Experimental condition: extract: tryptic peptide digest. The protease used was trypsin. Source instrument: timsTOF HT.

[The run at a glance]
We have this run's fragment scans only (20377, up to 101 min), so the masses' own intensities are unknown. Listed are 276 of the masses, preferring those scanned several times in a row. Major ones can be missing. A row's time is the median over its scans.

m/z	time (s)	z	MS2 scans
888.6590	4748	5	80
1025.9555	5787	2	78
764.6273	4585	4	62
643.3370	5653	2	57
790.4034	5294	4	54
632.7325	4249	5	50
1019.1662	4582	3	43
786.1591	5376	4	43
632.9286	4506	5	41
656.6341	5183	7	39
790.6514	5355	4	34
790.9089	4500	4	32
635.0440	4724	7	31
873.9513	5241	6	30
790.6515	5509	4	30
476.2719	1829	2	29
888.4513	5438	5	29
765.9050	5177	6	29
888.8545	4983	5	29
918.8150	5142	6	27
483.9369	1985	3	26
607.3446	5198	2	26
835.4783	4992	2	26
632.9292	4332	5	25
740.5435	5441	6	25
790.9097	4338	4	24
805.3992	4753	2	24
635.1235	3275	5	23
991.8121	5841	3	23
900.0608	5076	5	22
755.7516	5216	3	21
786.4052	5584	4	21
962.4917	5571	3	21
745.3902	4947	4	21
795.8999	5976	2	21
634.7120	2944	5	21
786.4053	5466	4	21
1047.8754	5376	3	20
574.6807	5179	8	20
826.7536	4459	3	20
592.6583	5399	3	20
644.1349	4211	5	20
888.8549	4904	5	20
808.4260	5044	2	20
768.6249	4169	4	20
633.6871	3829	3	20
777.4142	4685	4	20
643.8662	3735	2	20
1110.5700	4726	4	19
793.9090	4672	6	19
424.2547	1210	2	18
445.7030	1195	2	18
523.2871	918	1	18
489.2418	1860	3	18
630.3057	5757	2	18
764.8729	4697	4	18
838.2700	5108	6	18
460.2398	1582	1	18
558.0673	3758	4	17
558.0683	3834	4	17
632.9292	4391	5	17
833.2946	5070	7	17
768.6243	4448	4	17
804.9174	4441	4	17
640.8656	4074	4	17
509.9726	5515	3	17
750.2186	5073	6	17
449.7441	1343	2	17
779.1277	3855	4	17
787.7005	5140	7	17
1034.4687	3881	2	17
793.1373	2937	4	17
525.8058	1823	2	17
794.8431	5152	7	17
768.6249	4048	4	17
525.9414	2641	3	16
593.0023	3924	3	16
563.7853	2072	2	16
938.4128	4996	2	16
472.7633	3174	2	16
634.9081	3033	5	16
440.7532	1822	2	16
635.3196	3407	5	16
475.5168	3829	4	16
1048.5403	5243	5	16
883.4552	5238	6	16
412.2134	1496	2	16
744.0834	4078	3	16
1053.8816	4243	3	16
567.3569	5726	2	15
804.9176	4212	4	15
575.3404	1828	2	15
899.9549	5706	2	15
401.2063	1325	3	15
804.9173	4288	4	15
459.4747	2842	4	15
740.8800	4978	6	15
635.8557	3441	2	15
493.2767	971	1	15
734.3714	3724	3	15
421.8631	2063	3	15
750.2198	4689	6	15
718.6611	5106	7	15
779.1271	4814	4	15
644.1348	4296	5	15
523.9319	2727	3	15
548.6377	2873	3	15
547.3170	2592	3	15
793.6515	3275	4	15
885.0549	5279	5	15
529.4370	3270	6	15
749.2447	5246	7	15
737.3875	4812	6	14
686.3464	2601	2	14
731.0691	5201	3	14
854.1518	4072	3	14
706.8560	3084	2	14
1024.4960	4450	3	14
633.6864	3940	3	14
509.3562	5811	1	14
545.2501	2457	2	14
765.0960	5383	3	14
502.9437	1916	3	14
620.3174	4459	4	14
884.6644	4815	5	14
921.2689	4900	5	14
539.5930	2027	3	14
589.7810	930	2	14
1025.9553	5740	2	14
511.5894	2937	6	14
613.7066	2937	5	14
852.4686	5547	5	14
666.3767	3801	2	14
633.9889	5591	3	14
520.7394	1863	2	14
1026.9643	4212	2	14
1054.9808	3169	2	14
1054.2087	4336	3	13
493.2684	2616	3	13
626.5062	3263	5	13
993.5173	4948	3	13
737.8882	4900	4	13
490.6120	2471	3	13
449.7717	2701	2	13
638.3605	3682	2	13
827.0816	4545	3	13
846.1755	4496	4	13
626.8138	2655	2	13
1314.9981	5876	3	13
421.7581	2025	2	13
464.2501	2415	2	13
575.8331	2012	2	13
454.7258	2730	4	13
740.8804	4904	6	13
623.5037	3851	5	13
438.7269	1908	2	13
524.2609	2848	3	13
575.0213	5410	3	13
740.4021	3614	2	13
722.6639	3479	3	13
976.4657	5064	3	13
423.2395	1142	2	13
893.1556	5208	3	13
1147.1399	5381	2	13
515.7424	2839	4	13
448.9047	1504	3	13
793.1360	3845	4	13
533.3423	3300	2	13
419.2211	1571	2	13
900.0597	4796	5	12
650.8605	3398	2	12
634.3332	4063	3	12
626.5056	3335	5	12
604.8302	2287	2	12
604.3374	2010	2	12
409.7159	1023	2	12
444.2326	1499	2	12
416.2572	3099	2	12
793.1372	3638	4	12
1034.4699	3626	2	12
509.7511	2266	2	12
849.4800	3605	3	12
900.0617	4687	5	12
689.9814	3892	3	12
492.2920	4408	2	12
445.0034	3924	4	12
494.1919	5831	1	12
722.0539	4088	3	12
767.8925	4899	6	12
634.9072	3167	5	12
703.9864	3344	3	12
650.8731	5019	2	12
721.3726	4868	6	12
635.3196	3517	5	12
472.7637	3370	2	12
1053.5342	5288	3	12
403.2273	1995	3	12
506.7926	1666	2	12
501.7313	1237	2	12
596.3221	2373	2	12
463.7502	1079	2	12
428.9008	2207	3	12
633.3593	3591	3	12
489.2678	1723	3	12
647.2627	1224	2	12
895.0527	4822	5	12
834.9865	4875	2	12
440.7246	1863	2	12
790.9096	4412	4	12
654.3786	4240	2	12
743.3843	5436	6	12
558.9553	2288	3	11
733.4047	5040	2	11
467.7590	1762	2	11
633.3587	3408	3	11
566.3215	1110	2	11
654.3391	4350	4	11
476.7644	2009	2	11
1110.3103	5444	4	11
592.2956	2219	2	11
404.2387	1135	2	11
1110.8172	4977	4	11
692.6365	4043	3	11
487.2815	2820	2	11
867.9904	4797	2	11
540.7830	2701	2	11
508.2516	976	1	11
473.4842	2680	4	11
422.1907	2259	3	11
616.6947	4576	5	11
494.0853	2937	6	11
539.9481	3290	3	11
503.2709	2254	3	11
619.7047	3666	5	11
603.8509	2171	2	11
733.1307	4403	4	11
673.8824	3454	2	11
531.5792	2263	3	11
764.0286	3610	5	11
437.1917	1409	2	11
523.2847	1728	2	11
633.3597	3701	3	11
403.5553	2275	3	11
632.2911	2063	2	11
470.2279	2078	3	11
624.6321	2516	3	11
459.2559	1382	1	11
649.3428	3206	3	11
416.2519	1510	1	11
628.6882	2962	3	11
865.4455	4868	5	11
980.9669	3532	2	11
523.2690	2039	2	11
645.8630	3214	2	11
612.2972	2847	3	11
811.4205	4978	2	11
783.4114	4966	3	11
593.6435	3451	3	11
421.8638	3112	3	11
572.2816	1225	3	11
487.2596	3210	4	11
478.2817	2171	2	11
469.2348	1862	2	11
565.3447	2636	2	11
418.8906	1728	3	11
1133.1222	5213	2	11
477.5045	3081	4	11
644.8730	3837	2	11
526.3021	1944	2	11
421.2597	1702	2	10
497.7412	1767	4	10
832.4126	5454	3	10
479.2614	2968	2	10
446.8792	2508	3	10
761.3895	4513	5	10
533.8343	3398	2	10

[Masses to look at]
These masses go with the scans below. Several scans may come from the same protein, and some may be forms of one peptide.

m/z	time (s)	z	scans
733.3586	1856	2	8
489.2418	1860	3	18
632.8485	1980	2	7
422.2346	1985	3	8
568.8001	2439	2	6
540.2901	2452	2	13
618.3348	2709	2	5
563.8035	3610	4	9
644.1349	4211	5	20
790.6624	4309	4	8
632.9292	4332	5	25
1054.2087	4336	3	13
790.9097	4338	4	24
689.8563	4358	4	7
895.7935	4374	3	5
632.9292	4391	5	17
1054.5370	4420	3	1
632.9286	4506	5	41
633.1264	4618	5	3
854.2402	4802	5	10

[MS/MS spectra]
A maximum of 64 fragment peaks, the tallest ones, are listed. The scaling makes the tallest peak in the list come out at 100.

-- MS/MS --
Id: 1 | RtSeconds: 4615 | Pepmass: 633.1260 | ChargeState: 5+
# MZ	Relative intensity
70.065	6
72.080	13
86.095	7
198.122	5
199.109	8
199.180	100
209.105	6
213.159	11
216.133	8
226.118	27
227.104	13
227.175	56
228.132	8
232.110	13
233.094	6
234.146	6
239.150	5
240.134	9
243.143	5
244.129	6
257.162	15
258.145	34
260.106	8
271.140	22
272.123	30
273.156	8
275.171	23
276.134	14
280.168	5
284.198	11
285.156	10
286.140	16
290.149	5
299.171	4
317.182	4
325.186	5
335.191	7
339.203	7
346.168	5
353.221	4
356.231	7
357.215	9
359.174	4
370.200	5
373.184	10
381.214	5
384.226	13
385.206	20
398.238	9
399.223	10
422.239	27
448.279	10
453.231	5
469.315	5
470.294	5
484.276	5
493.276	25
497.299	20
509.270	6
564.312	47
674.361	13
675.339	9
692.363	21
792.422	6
Peak assignments: y2 at 275.17, y3 at 422.24, y4 at 493.28, y5 at 564.31, y6 at 692.36, y9++ at 509.27, b2 at 227.18, b3 at 284.20, b4 at 398.24, y2-H2O at 257.16, y2-NH3 at 258.15, y6-NH3 at 675.34, b4-NH3 at 381.21, a2 at 199.18, int(PQ(deam)-CO) at 199.11, int(AH) at 209.11, int(VL) at 213.16, int(PQ(deam)) at 227.10, int(VQ) at 228.13, int(VC(cam)-CO) at 232.11, int(VC(cam)) at 260.11, int(GNV) at 271.14, int(FQ) at 276.13, int(LGN) at 285.16, int(AAF) at 290.15, int(VQA) at 299.17, int(VC(cam)V) at 359.17, int(LGNV) at 384.23, imm P at 70.07, imm V at 72.08, imm L/I at 86.10
Proposed sequence: LLGNVLVC(cam)VLAHHFGHDFN(deam)PQ(deam)VQAAFQK, speculative; alternatively LLGNVLVC(cam)VLAHHFGHDFNPQ(deam)VQAAFQK as its M+1 isotope, speculative; alternatively LLGN(deam)VLVC(cam)VLAHHFGHDFNPQ(deam)VQAAFQK, speculative

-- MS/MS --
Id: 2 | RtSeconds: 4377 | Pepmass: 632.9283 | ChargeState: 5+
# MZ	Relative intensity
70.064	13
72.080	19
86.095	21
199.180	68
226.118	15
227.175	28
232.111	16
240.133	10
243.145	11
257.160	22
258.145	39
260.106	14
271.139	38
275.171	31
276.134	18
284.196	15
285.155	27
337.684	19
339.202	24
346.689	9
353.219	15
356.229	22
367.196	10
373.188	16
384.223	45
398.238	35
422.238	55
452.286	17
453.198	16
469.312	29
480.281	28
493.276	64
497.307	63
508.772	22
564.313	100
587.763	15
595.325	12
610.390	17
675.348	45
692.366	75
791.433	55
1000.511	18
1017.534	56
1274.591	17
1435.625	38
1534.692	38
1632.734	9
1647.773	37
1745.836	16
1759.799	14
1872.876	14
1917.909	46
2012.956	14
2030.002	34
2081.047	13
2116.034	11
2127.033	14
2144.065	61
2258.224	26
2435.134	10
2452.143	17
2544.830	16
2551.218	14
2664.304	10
Peak assignments: y2 at 275.17, y3 at 422.24, y4 at 493.28, y5 at 564.31, y6 at 692.37, y6++ at 346.69, y7 at 791.43, y9 at 1017.53, y21 at 2452.14, y22 at 2551.22, y23 at 2664.30, b2 at 227.18, b3 at 284.20, b4 at 398.24, b5 at 497.31, b6 at 610.39, b19 at 2144.07, y2-H2O at 257.16, y2-NH3 at 258.15, y6-NH3 at 675.35, y9-NH3 at 1000.51, y21-NH3 at 2435.13, b5-NH3 at 480.28, a2 at 199.18, a5 at 469.31, int(VC(cam)-CO) at 232.11, int(VC(cam)) at 260.11, int(GNV) at 271.14, int(FQ) at 276.13, int(LGN) at 285.16, int(LVC(cam)) at 373.19, int(LGNV) at 384.22, imm P at 70.06, imm V at 72.08, imm L/I at 86.10
Proposed sequence: LLGNVLVC(cam)VLAHHFGHDFNPQ(deam)VQAAFQK, good

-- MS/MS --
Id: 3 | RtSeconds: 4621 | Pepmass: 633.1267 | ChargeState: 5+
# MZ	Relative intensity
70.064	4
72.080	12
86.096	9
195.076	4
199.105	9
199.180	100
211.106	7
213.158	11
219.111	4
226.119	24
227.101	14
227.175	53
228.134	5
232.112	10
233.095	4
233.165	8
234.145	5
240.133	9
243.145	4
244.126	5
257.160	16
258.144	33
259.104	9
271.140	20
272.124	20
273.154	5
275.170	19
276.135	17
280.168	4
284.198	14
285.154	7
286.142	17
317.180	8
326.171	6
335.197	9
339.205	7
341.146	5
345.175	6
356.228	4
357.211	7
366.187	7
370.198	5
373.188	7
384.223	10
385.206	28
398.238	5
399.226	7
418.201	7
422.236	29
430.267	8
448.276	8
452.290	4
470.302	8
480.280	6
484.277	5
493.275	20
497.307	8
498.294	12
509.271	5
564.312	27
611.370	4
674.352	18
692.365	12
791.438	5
Peak assignments: y2 at 275.17, y3 at 422.24, y4 at 493.28, y5 at 564.31, y6 at 692.37, y7 at 791.44, b2 at 227.18, b3 at 284.20, b4 at 399.23, b5 at 498.29, b6 at 611.37, y2-H2O at 257.16, y2-NH3 at 258.14, b5-H2O at 480.28, a2 at 199.18, int(VL) at 213.16, int(AF) at 219.11, int(PQ) at 226.12, int(QV) at 228.13, int(QAA) at 271.14, int(GN(deam)V) at 272.12, int(FQ) at 276.14, int(LVC(cam)) at 373.19, int(LGN(deam)V) at 385.21, imm P at 70.06, imm V at 72.08, imm L/I at 86.10
Proposed sequence: LLGN(deam)VLVC(cam)VLAHHFGHDFNPQVQAAFQK as its M+1 isotope, speculative; alternatively LLGNVLVC(cam)VLAHHFGHDFNPQ(deam)VQAAFQK as its M+1 isotope, speculative; alternatively LLGN(deam)VLVC(cam)VLAHHFGHDFNPQ(deam)VQAAFQK, speculative; alternatively LLGNVLVC(cam)VLAHHFGHDFN(deam)PQ(deam)VQAAFQK, speculative

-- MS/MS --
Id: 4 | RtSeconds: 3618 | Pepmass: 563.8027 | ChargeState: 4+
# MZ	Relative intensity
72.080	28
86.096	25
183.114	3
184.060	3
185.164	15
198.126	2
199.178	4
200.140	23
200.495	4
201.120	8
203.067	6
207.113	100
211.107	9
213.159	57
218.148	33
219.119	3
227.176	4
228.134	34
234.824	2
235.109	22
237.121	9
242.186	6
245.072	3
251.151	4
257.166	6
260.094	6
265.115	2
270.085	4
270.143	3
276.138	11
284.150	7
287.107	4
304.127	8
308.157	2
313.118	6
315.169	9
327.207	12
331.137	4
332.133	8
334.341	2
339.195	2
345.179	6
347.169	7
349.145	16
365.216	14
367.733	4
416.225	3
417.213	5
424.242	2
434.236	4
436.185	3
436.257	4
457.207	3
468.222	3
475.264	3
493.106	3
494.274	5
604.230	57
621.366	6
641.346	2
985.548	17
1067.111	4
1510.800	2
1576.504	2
Peak assignments: y2 at 218.15, y3 at 365.22, y3++ at 183.11, y4 at 436.26, y6 at 621.37, y7++ at 367.73, b2 at 213.16, b3 at 327.21, y2-H2O at 200.14, y2-NH3 at 201.12, a2 at 185.16, int(GAFA) at 347.17, int(NSFS) at 436.19, imm V at 72.08, imm L/I at 86.10
Proposed sequence: VLNSFSDGLKNIDDLKGAFAK, good

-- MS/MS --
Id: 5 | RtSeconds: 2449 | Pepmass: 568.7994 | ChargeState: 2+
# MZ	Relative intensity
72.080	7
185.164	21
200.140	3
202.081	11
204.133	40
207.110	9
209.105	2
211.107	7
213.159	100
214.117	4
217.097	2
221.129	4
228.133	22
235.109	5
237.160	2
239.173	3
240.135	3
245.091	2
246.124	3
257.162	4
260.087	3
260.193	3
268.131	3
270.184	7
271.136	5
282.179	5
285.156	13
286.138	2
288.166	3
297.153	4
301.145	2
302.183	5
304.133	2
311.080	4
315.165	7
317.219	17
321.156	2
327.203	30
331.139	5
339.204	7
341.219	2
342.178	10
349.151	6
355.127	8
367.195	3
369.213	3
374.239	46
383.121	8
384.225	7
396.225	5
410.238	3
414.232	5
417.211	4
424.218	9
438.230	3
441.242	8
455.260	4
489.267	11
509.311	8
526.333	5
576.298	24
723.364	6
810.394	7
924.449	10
Peak assignments: y1 at 204.13, y2 at 317.22, y3 at 374.24, y4 at 489.27, y5 at 576.30, y6 at 723.36, y7 at 810.39, y8 at 924.45, b2 at 213.16, b3 at 327.20, b4 at 414.23, b4-H2O at 396.23, a2 at 185.16, int(LN-CO) at 200.14, int(NS) at 202.08, int(SF-H2O) at 217.10, int(LN) at 228.13, int(SF) at 235.11, int(SDG) at 260.09, int(DGL) at 286.14, int(LNS-H2O) at 297.15, int(LNS) at 315.17, int(NSF-H2O) at 331.14, int(NSF) at 349.15, imm V at 72.08
Proposed sequence: VLNSFSDGLK(cam), tentative; alternatively VLNSFSD(cam)GLK, speculative
Too few site-determining ions to place the modification firmly.

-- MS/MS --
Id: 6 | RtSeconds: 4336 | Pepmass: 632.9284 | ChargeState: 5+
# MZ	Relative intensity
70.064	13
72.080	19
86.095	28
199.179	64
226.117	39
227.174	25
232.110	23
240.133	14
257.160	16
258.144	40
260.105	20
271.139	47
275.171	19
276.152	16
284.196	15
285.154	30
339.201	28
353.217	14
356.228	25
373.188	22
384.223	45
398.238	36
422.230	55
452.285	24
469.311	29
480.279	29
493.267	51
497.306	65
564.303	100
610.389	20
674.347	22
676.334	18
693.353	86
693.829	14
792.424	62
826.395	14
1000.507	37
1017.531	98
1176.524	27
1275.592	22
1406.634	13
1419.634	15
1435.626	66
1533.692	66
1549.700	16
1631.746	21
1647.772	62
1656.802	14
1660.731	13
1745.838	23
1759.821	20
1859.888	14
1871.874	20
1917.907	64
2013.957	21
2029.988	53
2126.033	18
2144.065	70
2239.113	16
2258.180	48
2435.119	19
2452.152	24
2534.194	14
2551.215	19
The same precursor as scan 2. A modification may sit on another residue here, which would move the fragments between the two sites. The peaks in common include that scan's b4, b5, b6, b19, y2, y9, y21 and y22.
Peak assignments: y2 at 275.17, y6 at 693.35, y7 at 792.42, y9 at 1017.53, y16 at 1871.87, y21 at 2452.15, y22 at 2551.22, b2 at 227.17, b3 at 284.20, b4 at 398.24, b5 at 497.31, b6 at 610.39, b19 at 2144.07, y2-H2O at 257.16, y2-NH3 at 258.14, y6-NH3 at 676.33, y9-NH3 at 1000.51, y21-NH3 at 2435.12, y22-NH3 at 2534.19, b5-NH3 at 480.28, a2 at 199.18, a5 at 469.31, int(PQ) at 226.12, int(VC(cam)-CO) at 232.11, int(VC(cam)) at 260.11, int(GNV) at 271.14, int(LGN) at 285.15, int(LVC(cam)) at 373.19, int(LGNV) at 384.22, imm P at 70.06, imm V at 72.08, imm L/I at 86.10
Proposed sequence: LLGNVLVC(cam)VLAHHFGHDFNPQVQ(deam)AAFQK, good

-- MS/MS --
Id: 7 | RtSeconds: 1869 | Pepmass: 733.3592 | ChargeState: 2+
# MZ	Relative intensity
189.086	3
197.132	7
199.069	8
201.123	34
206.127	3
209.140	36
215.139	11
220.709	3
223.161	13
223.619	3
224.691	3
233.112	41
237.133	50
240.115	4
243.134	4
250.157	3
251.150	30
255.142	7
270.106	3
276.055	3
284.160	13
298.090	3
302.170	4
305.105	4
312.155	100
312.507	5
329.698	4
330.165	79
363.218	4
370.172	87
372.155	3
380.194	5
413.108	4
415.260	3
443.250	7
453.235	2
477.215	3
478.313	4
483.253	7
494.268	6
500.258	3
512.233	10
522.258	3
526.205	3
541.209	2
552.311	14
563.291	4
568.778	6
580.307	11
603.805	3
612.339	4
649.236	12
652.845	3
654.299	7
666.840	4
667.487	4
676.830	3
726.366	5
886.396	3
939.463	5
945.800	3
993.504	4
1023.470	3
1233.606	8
Peak assignments: y2 at 233.11, y3 at 370.17, y4 at 483.25, y6 at 726.37, y7 at 886.40, y8 at 1023.47, y8++ at 512.23, y9++ at 568.78, b2 at 201.12, b3 at 330.17, b4 at 443.25, b5 at 580.31, b10 at 1233.61, b11++ at 666.84, b3-H2O at 312.16, a3 at 302.17, a5 at 552.31, int(HV-CO) at 209.14, int(EL-CO) at 215.14, int(HV) at 237.13, int(EL) at 243.13, int(LH) at 251.15, int(ELH) at 380.19, int(KLHV) at 478.31, int(DKLH) at 494.27, int(LHC(cam)D) at 526.21
Proposed sequence: LSELHC(cam)DKLHVD, firm

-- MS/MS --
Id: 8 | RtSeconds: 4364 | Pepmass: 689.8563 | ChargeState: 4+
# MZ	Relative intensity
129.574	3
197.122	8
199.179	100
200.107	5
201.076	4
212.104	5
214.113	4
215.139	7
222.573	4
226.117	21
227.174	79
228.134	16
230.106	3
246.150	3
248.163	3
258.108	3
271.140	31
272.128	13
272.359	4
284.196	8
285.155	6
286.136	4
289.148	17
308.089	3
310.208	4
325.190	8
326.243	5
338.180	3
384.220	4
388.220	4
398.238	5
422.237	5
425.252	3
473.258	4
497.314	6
Relative to scan 2, this peptide measures about 404.21 Da lighter. The peaks in common include scan 2's b2, b3, b4 and b5.
Peak assignments: y3 at 289.15, y4 at 388.22, b2 at 227.17, b3 at 284.20, b4 at 398.24, b5 at 497.31, y3-H2O at 271.14, y3-NH3 at 272.13, a2 at 199.18, int(NP) at 212.10, int(PQ) at 226.12, int(QV) at 228.13, int(LGN) at 285.16, int(LGNV) at 384.22
Proposed sequence: LLGNVLVC(cam)VLAHHFGHDFNPQVQAA, good

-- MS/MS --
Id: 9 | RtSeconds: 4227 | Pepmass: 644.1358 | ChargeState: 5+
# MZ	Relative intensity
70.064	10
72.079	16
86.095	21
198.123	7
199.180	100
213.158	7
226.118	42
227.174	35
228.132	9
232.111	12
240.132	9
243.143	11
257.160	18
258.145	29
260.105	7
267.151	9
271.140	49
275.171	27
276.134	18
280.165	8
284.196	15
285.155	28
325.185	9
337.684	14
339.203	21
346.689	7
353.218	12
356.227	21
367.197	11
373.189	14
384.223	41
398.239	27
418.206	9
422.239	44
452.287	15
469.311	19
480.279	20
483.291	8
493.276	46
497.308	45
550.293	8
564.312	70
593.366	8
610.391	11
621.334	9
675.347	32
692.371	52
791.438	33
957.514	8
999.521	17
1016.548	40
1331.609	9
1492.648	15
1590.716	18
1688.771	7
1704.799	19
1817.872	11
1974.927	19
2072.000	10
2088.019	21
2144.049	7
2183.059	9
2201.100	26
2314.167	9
Peak assignments: y2 at 275.17, y3 at 422.24, y4 at 493.28, y5 at 564.31, y6 at 692.37, y6++ at 346.69, y7 at 791.44, y9 at 1016.55, b2 at 227.17, b3 at 284.20, b4 at 398.24, b5 at 497.31, b6 at 610.39, b19 at 2201.10, y2-H2O at 257.16, y2-NH3 at 258.15, y6-NH3 at 675.35, y9-NH3 at 999.52, b5-NH3 at 480.28, b6-NH3 at 593.37, a2 at 199.18, a5 at 469.31, int(PQ-CO) at 198.12, int(VL) at 213.16, int(PQ) at 226.12, int(QV) at 228.13, int(VC(cam)-CO) at 232.11, int(VC(cam)) at 260.11, int(GNV) at 271.14, int(FQ) at 276.13, int(LGN) at 285.16, int(PQV) at 325.19, int(LVC(cam)) at 373.19, int(LGNV) at 384.22, int(QAAF) at 418.21, imm P at 70.06, imm V at 72.08, imm L/I at 86.10
Proposed sequence: LLGNVLVC(cam)VLAHH(cam)FGHDFNPQVQAAFQK, speculative; alternatively LLGNVLVC(cam)VLAH(cam)HFGHDFNPQVQAAFQK, speculative; alternatively LLGNVLVC(cam)VLAHHFGH(cam)DFNPQVQAAFQK, speculative; alternatively LLGNVLVC(cam)VLAHHFGHD(cam)FNPQVQAAFQK, speculative
Too few site-determining ions to place the modification firmly.

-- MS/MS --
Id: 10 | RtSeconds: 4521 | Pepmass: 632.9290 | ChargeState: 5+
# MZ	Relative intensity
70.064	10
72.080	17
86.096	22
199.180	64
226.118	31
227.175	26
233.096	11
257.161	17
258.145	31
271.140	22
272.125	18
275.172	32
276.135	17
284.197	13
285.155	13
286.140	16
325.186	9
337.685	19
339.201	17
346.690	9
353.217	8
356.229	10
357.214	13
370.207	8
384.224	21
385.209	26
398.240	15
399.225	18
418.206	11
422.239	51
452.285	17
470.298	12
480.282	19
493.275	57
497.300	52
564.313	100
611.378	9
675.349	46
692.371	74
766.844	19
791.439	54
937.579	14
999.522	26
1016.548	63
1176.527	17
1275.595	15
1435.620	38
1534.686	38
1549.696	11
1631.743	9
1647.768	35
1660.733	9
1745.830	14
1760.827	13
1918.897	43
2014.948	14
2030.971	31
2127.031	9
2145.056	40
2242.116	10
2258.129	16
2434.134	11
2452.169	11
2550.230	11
Peak assignments: y2 at 275.17, y3 at 422.24, y4 at 493.28, y5 at 564.31, y6 at 692.37, y6++ at 346.69, y7 at 791.44, y9 at 1016.55, y21 at 2452.17, b2 at 227.18, b3 at 284.20, b4 at 398.24, b19 at 2145.06, b20 at 2242.12, y2-H2O at 257.16, y2-NH3 at 258.15, y6-NH3 at 675.35, y9-NH3 at 999.52, y21-H2O at 2434.13, b5-NH3 at 480.28, a2 at 199.18, int(PQ) at 226.12, int(GNV) at 271.14, int(FQ) at 276.14, int(LGN) at 285.16, int(PQV) at 325.19, int(VQAA) at 370.21, int(LGNV) at 384.22, int(QAAF) at 418.21, imm P at 70.06, imm V at 72.08, imm L/I at 86.10
Proposed sequence: LLGNVLVC(cam)VLAHHFGHDFN(deam)PQVQAAFQK, tentative; alternatively LLGNVLVC(cam)VLAHHFGHDFNPQVQAAFQK as its M+1 isotope, speculative; alternatively LLGN(deam)VLVC(cam)VLAHHFGHDFNPQVQAAFQK, speculative

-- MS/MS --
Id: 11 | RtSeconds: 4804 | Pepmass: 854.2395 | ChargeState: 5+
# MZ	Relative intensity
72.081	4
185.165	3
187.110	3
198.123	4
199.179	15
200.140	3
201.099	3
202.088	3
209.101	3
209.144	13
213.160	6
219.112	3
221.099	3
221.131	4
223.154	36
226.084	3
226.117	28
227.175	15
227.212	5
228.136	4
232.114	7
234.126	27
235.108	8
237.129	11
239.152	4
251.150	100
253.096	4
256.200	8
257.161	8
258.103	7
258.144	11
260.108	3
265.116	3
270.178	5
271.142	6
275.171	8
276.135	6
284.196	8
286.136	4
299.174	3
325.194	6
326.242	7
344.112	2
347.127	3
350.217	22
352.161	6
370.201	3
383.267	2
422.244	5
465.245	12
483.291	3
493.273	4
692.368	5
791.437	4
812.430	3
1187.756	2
Compared with scan 2, this peptide measures about 1106.56 Da heavier. Shared peaks include that scan's y2, y3, y4, y6 and y7.
Peak assignments: y2 at 275.17, y3 at 422.24, y4 at 493.27, y6 at 692.37, y7 at 791.44, b2 at 251.15, b3 at 350.22, b4 at 465.25, y2-H2O at 257.16, y2-NH3 at 258.14, a2 at 223.15, int(VL-CO) at 185.17, int(PQ-CO) at 198.12, int(LL-CO) at 199.18, int(AH) at 209.10, int(VL) at 213.16, int(AF) at 219.11, int(PQ) at 226.12, int(LL) at 227.18, int(VC(cam)) at 260.11, int(FQ) at 276.14, int(LLG) at 284.20, int(HVD) at 352.16, imm V at 72.08
Proposed sequence: LHVDPENFRLLGNVLVC(cam)VLAHHFGHDFNPQVQAAFQK, tentative

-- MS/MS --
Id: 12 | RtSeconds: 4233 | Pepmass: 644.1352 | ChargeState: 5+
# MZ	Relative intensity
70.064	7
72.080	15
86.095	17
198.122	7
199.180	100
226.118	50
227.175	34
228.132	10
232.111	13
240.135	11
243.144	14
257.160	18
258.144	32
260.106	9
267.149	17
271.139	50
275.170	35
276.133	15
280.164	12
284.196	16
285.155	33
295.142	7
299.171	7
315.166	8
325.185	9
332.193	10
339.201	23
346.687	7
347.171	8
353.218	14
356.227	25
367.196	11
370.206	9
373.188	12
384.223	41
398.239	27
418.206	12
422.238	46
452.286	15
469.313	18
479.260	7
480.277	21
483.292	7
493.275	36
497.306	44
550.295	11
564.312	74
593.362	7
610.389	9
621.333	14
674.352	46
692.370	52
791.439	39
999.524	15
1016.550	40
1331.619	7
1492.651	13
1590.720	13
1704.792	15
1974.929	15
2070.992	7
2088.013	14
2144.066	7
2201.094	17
Peak assignments: y2 at 275.17, y3 at 422.24, y4 at 493.28, y5 at 564.31, y6 at 692.37, y6++ at 346.69, y7 at 791.44, y9 at 1016.55, b2 at 227.18, b3 at 284.20, b4 at 398.24, b5 at 497.31, b6 at 610.39, b19 at 2201.09, y2-H2O at 257.16, y2-NH3 at 258.14, y9-NH3 at 999.52, b5-NH3 at 480.28, b6-NH3 at 593.36, a2 at 199.18, a5 at 469.31, int(PQ-CO) at 198.12, int(PQ) at 226.12, int(QV) at 228.13, int(VC(cam)-CO) at 232.11, int(VC(cam)) at 260.11, int(GNV) at 271.14, int(FQ) at 276.13, int(LGN) at 285.16, int(VQA) at 299.17, int(PQV) at 325.19, int(AFQ) at 347.17, int(VQAA) at 370.21, int(LVC(cam)) at 373.19, int(LGNV) at 384.22, int(QAAF) at 418.21, imm P at 70.06, imm V at 72.08, imm L/I at 86.10
Proposed sequence: LLGNVLVC(cam)VLAHH(cam)FGHDFNPQVQAAFQK, speculative; alternatively LLGNVLVC(cam)VLAH(cam)HFGHDFNPQVQAAFQK, speculative; alternatively LLGNVLVC(cam)VLAHHFGH(cam)DFNPQVQAAFQK, speculative; alternatively LLGNVLVC(cam)VLAHHFGHD(cam)FNPQVQAAFQK, speculative
Too few site-determining ions to place the modification firmly.

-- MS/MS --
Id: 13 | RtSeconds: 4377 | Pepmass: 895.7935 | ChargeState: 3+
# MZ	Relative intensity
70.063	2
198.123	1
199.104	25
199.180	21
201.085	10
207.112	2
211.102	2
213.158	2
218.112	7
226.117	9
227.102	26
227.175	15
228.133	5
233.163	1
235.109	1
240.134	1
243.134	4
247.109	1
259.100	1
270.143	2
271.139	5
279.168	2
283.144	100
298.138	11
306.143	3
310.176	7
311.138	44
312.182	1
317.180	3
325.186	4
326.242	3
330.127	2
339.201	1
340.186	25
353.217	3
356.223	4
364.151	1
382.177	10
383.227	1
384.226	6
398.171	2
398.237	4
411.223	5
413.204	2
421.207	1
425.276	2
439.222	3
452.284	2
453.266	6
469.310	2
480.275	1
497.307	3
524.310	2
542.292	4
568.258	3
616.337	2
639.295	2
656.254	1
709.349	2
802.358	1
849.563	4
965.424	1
Compared with scan 8, the neutral mass is about 71.04 Da lighter. The peaks in common include scan 8's b2, b4 and b5. Shifted by that mass: scan 8's y3 to 218.11 (y2 here), y4 to 317.18 (y3 here).
Peak assignments: y2 at 218.11, y3 at 317.18, y5 at 542.29, b2 at 227.18, b4 at 398.24, b5 at 497.31, y2-NH3 at 201.09, b5-NH3 at 480.28, a2 at 199.18, a5 at 469.31, imm P at 70.06
Proposed sequence: LLGNVLVC(cam)VLAHHFGHDFNPQVQA, good

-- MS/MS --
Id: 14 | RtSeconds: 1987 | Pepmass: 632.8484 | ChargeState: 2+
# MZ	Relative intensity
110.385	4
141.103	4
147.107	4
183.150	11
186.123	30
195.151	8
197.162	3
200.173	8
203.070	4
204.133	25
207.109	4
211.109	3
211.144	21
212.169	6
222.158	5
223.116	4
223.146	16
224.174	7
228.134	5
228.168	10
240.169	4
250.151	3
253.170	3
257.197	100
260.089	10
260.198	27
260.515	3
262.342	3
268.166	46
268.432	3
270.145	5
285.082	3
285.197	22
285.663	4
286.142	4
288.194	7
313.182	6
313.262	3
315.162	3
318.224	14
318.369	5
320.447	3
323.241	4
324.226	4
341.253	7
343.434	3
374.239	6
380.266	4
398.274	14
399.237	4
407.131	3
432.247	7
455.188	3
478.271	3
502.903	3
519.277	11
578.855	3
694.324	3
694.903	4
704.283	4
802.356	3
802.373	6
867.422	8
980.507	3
Peak assignments: y2 at 260.20, y4 at 432.25, y5 at 519.28, y8 at 867.42, y9 at 980.51, b1 at 186.12, b2 at 285.20, b3 at 398.27, b2-NH3 at 268.17, b3-H2O at 380.27, a2 at 257.20, int(LN) at 228.13, int(SDG) at 260.09, int(DGL) at 286.14
Proposed sequence: (cam)-KVLNSFSDGLK, fair; alternatively K(cam)VLNSFSDGLK, speculative
Too few site-determining ions to place the modification firmly.

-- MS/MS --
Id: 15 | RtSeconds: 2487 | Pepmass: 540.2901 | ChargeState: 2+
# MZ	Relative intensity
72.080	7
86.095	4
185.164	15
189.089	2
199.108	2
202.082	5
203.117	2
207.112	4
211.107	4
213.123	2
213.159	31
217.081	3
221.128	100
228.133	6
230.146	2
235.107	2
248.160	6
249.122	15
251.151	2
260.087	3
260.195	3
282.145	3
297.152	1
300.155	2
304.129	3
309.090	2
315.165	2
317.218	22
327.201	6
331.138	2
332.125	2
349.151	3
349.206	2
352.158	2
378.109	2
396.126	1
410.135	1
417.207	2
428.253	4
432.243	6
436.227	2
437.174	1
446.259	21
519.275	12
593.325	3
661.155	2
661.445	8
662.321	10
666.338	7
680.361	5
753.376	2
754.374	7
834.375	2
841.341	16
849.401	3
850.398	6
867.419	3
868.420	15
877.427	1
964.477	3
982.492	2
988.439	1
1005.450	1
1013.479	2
Peak assignments: y2 at 260.20, y3 at 317.22, y4 at 432.24, y5 at 519.28, y6 at 666.34, y7 at 753.38, y8 at 867.42, b2 at 213.16, b3 at 327.20, y8-H2O at 849.40, y8-NH3 at 850.40, a2 at 185.16, int(SDG) at 260.09, int(LNS-H2O) at 297.15, int(LNS) at 315.17, int(NSF-H2O) at 331.14, int(NSF) at 349.15, imm V at 72.08, imm L/I at 86.10
Proposed sequence: VLNSFSDGLK, firm

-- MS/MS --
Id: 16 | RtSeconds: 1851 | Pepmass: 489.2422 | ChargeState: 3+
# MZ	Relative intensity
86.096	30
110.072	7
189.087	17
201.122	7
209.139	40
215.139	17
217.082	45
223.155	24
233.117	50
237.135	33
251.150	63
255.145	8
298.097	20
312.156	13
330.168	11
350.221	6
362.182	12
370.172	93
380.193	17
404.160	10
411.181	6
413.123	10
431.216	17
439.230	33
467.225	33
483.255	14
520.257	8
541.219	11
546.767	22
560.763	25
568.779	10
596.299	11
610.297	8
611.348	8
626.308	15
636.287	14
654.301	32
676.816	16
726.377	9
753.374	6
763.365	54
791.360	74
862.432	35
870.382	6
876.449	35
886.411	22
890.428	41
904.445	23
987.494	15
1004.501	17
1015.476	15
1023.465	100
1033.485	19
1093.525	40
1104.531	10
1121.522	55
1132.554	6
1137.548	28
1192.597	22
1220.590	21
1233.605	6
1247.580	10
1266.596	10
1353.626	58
The same neutral mass as scan 7, in a different charge state and at about the same time. Recurring here: that scan's b10, y2, y3, y4, y6, y7, y8 and y9++.
Peak assignments: y2 at 233.12, y3 at 370.17, y4 at 483.26, y5 at 611.35, y6 at 726.38, y7 at 886.41, y8 at 1023.47, y9++ at 568.78, y11++ at 676.82, b2 at 201.12, b3 at 330.17, b10 at 1233.61, y10-H2O at 1247.58, b3-H2O at 312.16, int(LHV) at 350.22, int(ELH-H2O) at 362.18, int(ELH) at 380.19, int(C(cam)DK) at 404.16, int(LHC(cam)) at 411.18, int(HC(cam)D) at 413.12, int(SELH) at 467.23, int(HC(cam)DK) at 541.22, imm L/I at 86.10, imm H at 110.07
Proposed sequence: LSELHC(cam)DKLHVD, firm

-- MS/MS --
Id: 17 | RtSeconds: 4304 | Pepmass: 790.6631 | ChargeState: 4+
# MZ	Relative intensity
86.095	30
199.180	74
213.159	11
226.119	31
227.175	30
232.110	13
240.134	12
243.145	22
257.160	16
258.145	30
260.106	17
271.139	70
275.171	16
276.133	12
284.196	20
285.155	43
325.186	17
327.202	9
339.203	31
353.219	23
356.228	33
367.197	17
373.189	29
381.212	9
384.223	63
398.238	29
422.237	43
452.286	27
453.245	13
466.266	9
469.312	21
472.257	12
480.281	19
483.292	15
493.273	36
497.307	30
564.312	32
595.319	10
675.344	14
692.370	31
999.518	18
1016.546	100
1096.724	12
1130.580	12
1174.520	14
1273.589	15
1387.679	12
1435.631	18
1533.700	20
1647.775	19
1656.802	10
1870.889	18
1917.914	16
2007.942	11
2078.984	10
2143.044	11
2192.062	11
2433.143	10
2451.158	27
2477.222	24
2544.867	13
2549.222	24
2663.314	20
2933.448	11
Against scan 2, the neutral mass is about 0.98 Da lighter. The peaks in common include that scan's b3, b4, b5, y2, y3, y4, y5 and y6. Shifted by that mass: scan 2's y9 to 1016.55, y21 to 2451.16, y23 to 2663.31.
Peak assignments: y2 at 275.17, y3 at 422.24, y4 at 493.27, y5 at 564.31, y6 at 692.37, y9 at 1016.55, y10 at 1130.58, y16 at 1870.89, y17 at 2007.94, y18 at 2078.98, y19 at 2192.06, y21 at 2451.16, y23 at 2663.31, y26 at 2933.45, b2 at 227.18, b3 at 284.20, b4 at 398.24, b5 at 497.31, y2-H2O at 257.16, y2-NH3 at 258.15, y6-NH3 at 675.34, y9-NH3 at 999.52, y21-H2O at 2433.14, b4-NH3 at 381.21, b5-NH3 at 480.28, a2 at 199.18, a5 at 469.31, int(VL) at 213.16, int(PQ) at 226.12, int(VC(cam)-CO) at 232.11, int(VC(cam)) at 260.11, int(GNV) at 271.14, int(FQ) at 276.13, int(LGN) at 285.16, int(PQV) at 325.19, int(NVL) at 327.20, int(LVC(cam)) at 373.19, int(LGNV) at 384.22, int(PQVQ) at 453.25, int(VLVC(cam)) at 472.26, int(PQVQAA) at 595.32, imm L/I at 86.10
Proposed sequence: LLGNVLVC(cam)VLAHHFGHDFNPQVQAAFQK, firm

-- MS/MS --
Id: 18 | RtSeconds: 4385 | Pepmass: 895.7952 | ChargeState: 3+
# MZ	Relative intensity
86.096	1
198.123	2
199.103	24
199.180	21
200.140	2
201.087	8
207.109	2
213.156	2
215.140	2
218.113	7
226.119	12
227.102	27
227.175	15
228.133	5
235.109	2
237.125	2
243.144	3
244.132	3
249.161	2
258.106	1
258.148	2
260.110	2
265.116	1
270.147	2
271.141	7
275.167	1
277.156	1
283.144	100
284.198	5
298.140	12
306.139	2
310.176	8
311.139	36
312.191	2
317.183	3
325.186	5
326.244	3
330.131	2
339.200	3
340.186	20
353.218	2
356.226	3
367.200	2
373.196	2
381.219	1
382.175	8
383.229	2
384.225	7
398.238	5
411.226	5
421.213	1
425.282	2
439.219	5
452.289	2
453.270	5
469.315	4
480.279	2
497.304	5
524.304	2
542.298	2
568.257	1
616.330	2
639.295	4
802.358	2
The same precursor as scan 13 and at about the same time. The peaks in common include scan 13's b2, b4, b5, y2, y3 and y5.
Peak assignments: y2 at 218.11, y3 at 317.18, y5 at 542.30, b2 at 227.18, b3 at 284.20, b4 at 398.24, b5 at 497.30, y2-NH3 at 201.09, b4-NH3 at 381.22, b5-NH3 at 480.28, a2 at 199.18, a5 at 469.32, imm L/I at 86.10
Proposed sequence: LLGNVLVC(cam)VLAHHFGHDFNPQVQA, good

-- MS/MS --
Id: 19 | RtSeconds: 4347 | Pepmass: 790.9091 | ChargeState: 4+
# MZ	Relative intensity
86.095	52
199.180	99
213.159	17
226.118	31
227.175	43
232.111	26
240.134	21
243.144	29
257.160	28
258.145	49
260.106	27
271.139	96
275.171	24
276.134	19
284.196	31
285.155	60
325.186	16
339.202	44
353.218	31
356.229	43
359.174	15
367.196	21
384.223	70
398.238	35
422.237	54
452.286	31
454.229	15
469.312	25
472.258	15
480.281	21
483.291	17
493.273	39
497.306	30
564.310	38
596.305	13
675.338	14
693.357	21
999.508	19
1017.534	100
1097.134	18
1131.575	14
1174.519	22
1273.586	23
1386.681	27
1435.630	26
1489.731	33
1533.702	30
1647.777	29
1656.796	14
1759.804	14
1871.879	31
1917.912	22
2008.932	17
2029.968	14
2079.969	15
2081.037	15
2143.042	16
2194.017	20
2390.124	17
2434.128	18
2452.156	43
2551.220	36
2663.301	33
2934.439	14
The same neutral mass as scan 6, in a different charge state and at about the same time. Recurring here: scan 6's b4, b5, y2, y6, y9, y16, y21 and y22.
Peak assignments: y2 at 275.17, y3 at 422.24, y4 at 493.27, y5 at 564.31, y6 at 693.36, y9 at 1017.53, y10 at 1131.58, y16 at 1871.88, y17 at 2008.93, y18 at 2079.97, y21 at 2452.16, y22 at 2551.22, y26 at 2934.44, b2 at 227.18, b3 at 284.20, b4 at 398.24, b5 at 497.31, y2-H2O at 257.16, y2-NH3 at 258.15, y21-H2O at 2434.13, b5-NH3 at 480.28, a2 at 199.18, a5 at 469.31, int(VL) at 213.16, int(PQ) at 226.12, int(VC(cam)-CO) at 232.11, int(VC(cam)) at 260.11, int(GNV) at 271.14, int(FQ) at 276.13, int(LGN) at 285.16, int(PQV) at 325.19, int(VC(cam)V) at 359.17, int(LGNV) at 384.22, int(PQVQ(deam)) at 454.23, int(VLVC(cam)) at 472.26, int(PQVQ(deam)AA) at 596.31, imm L/I at 86.10
Proposed sequence: LLGNVLVC(cam)VLAHHFGHDFNPQVQ(deam)AAFQK, good; alternatively LLGNVLVC(cam)VLAHHFGHDFNPQ(deam)VQAAFQK, speculative
Too few site-determining ions to place the modification firmly.

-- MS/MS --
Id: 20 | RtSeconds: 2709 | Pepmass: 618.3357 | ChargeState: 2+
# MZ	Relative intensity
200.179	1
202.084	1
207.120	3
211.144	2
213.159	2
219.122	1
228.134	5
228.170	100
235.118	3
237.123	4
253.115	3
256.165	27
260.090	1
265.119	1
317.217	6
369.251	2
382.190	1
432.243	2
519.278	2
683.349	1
Against scan 15, the neutral mass is about 156.09 Da heavier. Recurring here: that scan's y3, y4 and y5. Moved by the same mass: scan 15's b2 to 369.25 (b3 here).
Peak assignments: y3 at 317.22, y4 at 432.24, y5 at 519.28, b2 at 256.17, b3 at 369.25, a2 at 228.17, int(NS) at 202.08, int(VL) at 213.16, int(LN) at 228.13
Proposed sequence: K(fo)VLNSFSDGLK, fair; alternatively (fo)-KVLNSFSDGLK, speculative
Too few site-determining ions to place the modification firmly.

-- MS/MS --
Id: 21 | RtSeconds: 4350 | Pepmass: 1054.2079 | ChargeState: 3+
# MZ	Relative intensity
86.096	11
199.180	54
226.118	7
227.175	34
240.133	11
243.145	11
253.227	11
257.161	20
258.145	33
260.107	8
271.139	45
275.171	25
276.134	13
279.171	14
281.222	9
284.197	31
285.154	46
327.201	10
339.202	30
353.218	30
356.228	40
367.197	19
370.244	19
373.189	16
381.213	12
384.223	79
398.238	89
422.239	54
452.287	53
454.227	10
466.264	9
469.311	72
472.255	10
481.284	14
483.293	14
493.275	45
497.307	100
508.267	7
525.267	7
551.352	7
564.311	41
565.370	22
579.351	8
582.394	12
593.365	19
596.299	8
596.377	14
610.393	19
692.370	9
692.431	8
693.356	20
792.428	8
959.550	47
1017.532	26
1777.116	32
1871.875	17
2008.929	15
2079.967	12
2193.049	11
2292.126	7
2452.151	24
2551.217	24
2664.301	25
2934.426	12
The same neutral mass as scan 2, at another charge and at about the same time. A modification may sit on another residue here, which would move the fragments between the two sites. Shared peaks include scan 2's y2, y3, y4, y5, y9, y21, y22 and y23.
Peak assignments: y2 at 275.17, y3 at 422.24, y4 at 493.28, y5 at 564.31, y6 at 693.36, y7 at 792.43, y9 at 1017.53, y16 at 1871.88, y17 at 2008.93, y18 at 2079.97, y19 at 2193.05, y20 at 2292.13, y21 at 2452.15, y22 at 2551.22, y23 at 2664.30, y26 at 2934.43, b2 at 227.18, b3 at 284.20, b4 at 398.24, b5 at 497.31, b6 at 610.39, y2-H2O at 257.16, y2-NH3 at 258.15, b4-NH3 at 381.21, b6-NH3 at 593.37, b7-NH3 at 692.43, a2 at 199.18, a4 at 370.24, a5 at 469.31, a6 at 582.39, int(PQ) at 226.12, int(VC(cam)) at 260.11, int(GNV) at 271.14, int(FQ) at 276.13, int(LGN) at 285.15, int(NVL) at 327.20, int(LVC(cam)) at 373.19, int(LGNV) at 384.22, int(PQVQ(deam)) at 454.23, int(VLVC(cam)) at 472.26, int(PQVQ(deam)A) at 525.27, int(PQVQ(deam)AA) at 596.30, imm L/I at 86.10
Proposed sequence: LLGNVLVC(cam)VLAHHFGHDFNPQVQ(deam)AAFQK, good; alternatively LLGNVLVC(cam)VLAHHFGHDFNPQ(deam)VQAAFQK, speculative
Too few site-determining ions to place the modification firmly.

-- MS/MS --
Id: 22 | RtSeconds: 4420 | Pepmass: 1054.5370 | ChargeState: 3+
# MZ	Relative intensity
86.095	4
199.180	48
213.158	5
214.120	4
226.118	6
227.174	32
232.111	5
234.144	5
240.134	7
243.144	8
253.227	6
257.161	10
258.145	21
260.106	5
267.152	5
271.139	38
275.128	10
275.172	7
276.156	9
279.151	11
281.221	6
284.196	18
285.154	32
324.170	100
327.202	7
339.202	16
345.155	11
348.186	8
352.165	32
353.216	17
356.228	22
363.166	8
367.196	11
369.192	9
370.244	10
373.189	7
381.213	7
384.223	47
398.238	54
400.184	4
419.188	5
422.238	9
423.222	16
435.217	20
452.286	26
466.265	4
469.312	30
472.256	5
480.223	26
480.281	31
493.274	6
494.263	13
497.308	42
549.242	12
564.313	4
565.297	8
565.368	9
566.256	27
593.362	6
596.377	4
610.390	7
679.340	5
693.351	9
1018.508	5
Compared with scan 19, the neutral mass is about 0.98 Da heavier. Recurring here: scan 19's b3, b4, b5, y2, y3, y4, y5 and y6. Shifted by that mass: that scan's y9 to 1018.51.
Peak assignments: y2 at 275.17, y3 at 422.24, y4 at 493.27, y5 at 564.31, y6 at 693.35, y9 at 1018.51, b2 at 227.17, b3 at 284.20, b4 at 398.24, b5 at 497.31, b6 at 610.39, y2-H2O at 257.16, y2-NH3 at 258.15, b4-NH3 at 381.21, b5-NH3 at 480.28, b6-NH3 at 593.36, a2 at 199.18, a4 at 370.24, a5 at 469.31, int(GNV) at 271.14, int(LGN) at 285.15, int(NVL) at 327.20, int(LVC(cam)) at 373.19, int(LGNV) at 384.22, int(Q(deam)AAF) at 419.19, int(VLVC(cam)) at 472.26, imm L/I at 86.10
Proposed sequence: LLGNVLVC(cam)VLAHHFGHDFNPQ(deam)VQ(deam)AAFQK, tentative; alternatively LLGNVLVC(cam)VLAHHFGHDFNPQ(deam)VQAAFQ(deam)K, speculative
Too few site-determining ions to place the modification firmly.

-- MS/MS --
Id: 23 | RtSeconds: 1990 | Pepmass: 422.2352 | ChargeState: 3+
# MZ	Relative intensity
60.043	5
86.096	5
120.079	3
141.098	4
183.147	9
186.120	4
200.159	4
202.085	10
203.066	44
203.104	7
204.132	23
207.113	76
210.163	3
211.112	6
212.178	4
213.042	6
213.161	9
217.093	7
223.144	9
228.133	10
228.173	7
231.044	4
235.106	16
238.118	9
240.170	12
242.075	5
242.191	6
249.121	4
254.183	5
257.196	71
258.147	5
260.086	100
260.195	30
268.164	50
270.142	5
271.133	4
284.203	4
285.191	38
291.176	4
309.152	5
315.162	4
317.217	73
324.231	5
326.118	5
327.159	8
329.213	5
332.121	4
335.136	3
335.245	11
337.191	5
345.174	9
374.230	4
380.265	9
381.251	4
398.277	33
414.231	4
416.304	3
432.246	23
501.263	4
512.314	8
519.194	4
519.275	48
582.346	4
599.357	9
Against scan 15, this peptide measures about 185.12 Da heavier. Shared peaks include that scan's y2, y3, y4 and y5. Shifted by that mass: scan 15's b2 to 398.28 (b3 here), b3 to 512.31 (b4 here).
Peak assignments: y2 at 260.20, y3 at 317.22, y4 at 432.25, y5 at 519.28, b1 at 186.12, b2 at 285.19, b3 at 398.28, b4 at 512.31, b5 at 599.36, y4-H2O at 414.23, y5-H2O at 501.26, b2-NH3 at 268.16, b3-H2O at 380.27, b3-NH3 at 381.25, b5-H2O++ at 291.18, a2 at 257.20, int(SD) at 203.07, int(SF-CO) at 207.11, int(VL) at 213.16, int(LN) at 228.13, int(SF) at 235.11, int(SDG-H2O) at 242.08, int(SDG) at 260.09, imm S at 60.04, imm L/I at 86.10, imm F at 120.08
Proposed sequence: (cam)-KVLNSFSDGLK, fair; alternatively K(cam)VLNSFSDGLK, speculative
Too few site-determining ions to place the modification firmly.

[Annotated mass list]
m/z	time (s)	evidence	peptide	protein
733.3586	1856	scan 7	LSELHC(cam)DKLHVD	HBB (or a close relative)
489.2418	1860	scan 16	LSELHC(cam)DKLHVD	HBB (or a close relative)
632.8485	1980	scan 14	(cam)-KVLNSFSDGLK (site uncertain)	HBB (or a close relative)
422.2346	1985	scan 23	(cam)-KVLNSFSDGLK (site uncertain)	HBB (or a close relative)
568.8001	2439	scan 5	VLNSFSDGLK(cam) (uncertain)	HBB (or a close relative), if the peptide is right
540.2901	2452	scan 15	VLNSFSDGLK	HBB (or a close relative)
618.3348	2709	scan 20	K(fo)VLNSFSDGLK (site uncertain)	HBB (or a close relative)
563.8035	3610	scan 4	VLNSFSDGLKNIDDLKGAFAK	HBB (or a close relative)
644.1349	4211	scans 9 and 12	LLGNVLVC(cam)VLAHH(cam)FGHDFNPQVQAAFQK (only a guess)	HBB (or a close relative), if the peptide is right
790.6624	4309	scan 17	LLGNVLVC(cam)VLAHHFGHDFNPQVQAAFQK	HBB (or a close relative)
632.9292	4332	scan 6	LLGNVLVC(cam)VLAHHFGHDFNPQVQ(deam)AAFQK	HBB (or a close relative)
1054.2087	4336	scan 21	LLGNVLVC(cam)VLAHHFGHDFNPQVQ(deam)AAFQK (site uncertain)	HBB (or a close relative)
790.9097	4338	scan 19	LLGNVLVC(cam)VLAHHFGHDFNPQVQ(deam)AAFQK (site uncertain)	HBB (or a close relative)
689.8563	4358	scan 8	LLGNVLVC(cam)VLAHHFGHDFNPQVQAA	HBB (or a close relative)
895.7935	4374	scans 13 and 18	LLGNVLVC(cam)VLAHHFGHDFNPQVQA	HBB (or a close relative)
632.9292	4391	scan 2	LLGNVLVC(cam)VLAHHFGHDFNPQ(deam)VQAAFQK	HBB (or a close relative)
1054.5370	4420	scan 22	LLGNVLVC(cam)VLAHHFGHDFNPQ(deam)VQ(deam)AAFQK (uncertain)	HBB (or a close relative), if the peptide is right
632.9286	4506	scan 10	LLGNVLVC(cam)VLAHHFGHDFN(deam)PQVQAAFQK (only a guess)	HBB (or a close relative), if the peptide is right
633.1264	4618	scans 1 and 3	LLGNVLVC(cam)VLAHHFGHDFN(deam)PQ(deam)VQAAFQK (only a guess)	HBB (or a close relative), if the peptide is right
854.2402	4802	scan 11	LHVDPENFRLLGNVLVC(cam)VLAHHFGHDFNPQVQAAFQK (uncertain)	HBB (or a close relative), if the peptide is right

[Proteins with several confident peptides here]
- Scans 2, 3, 4, 6, 7, 8, 13, 14, 15, 16, 17, 18, 19, 20, 21 and 23: 7 peptides of Hemoglobin subunit beta-A/B (HBB, P07412). These scans cover residues 66-99 and 105-132 of its 146 residues. 1 of the peptides could also come from a close relative. Scans 1, 5, 9, 10, 11, 12 and 22 may belong here too.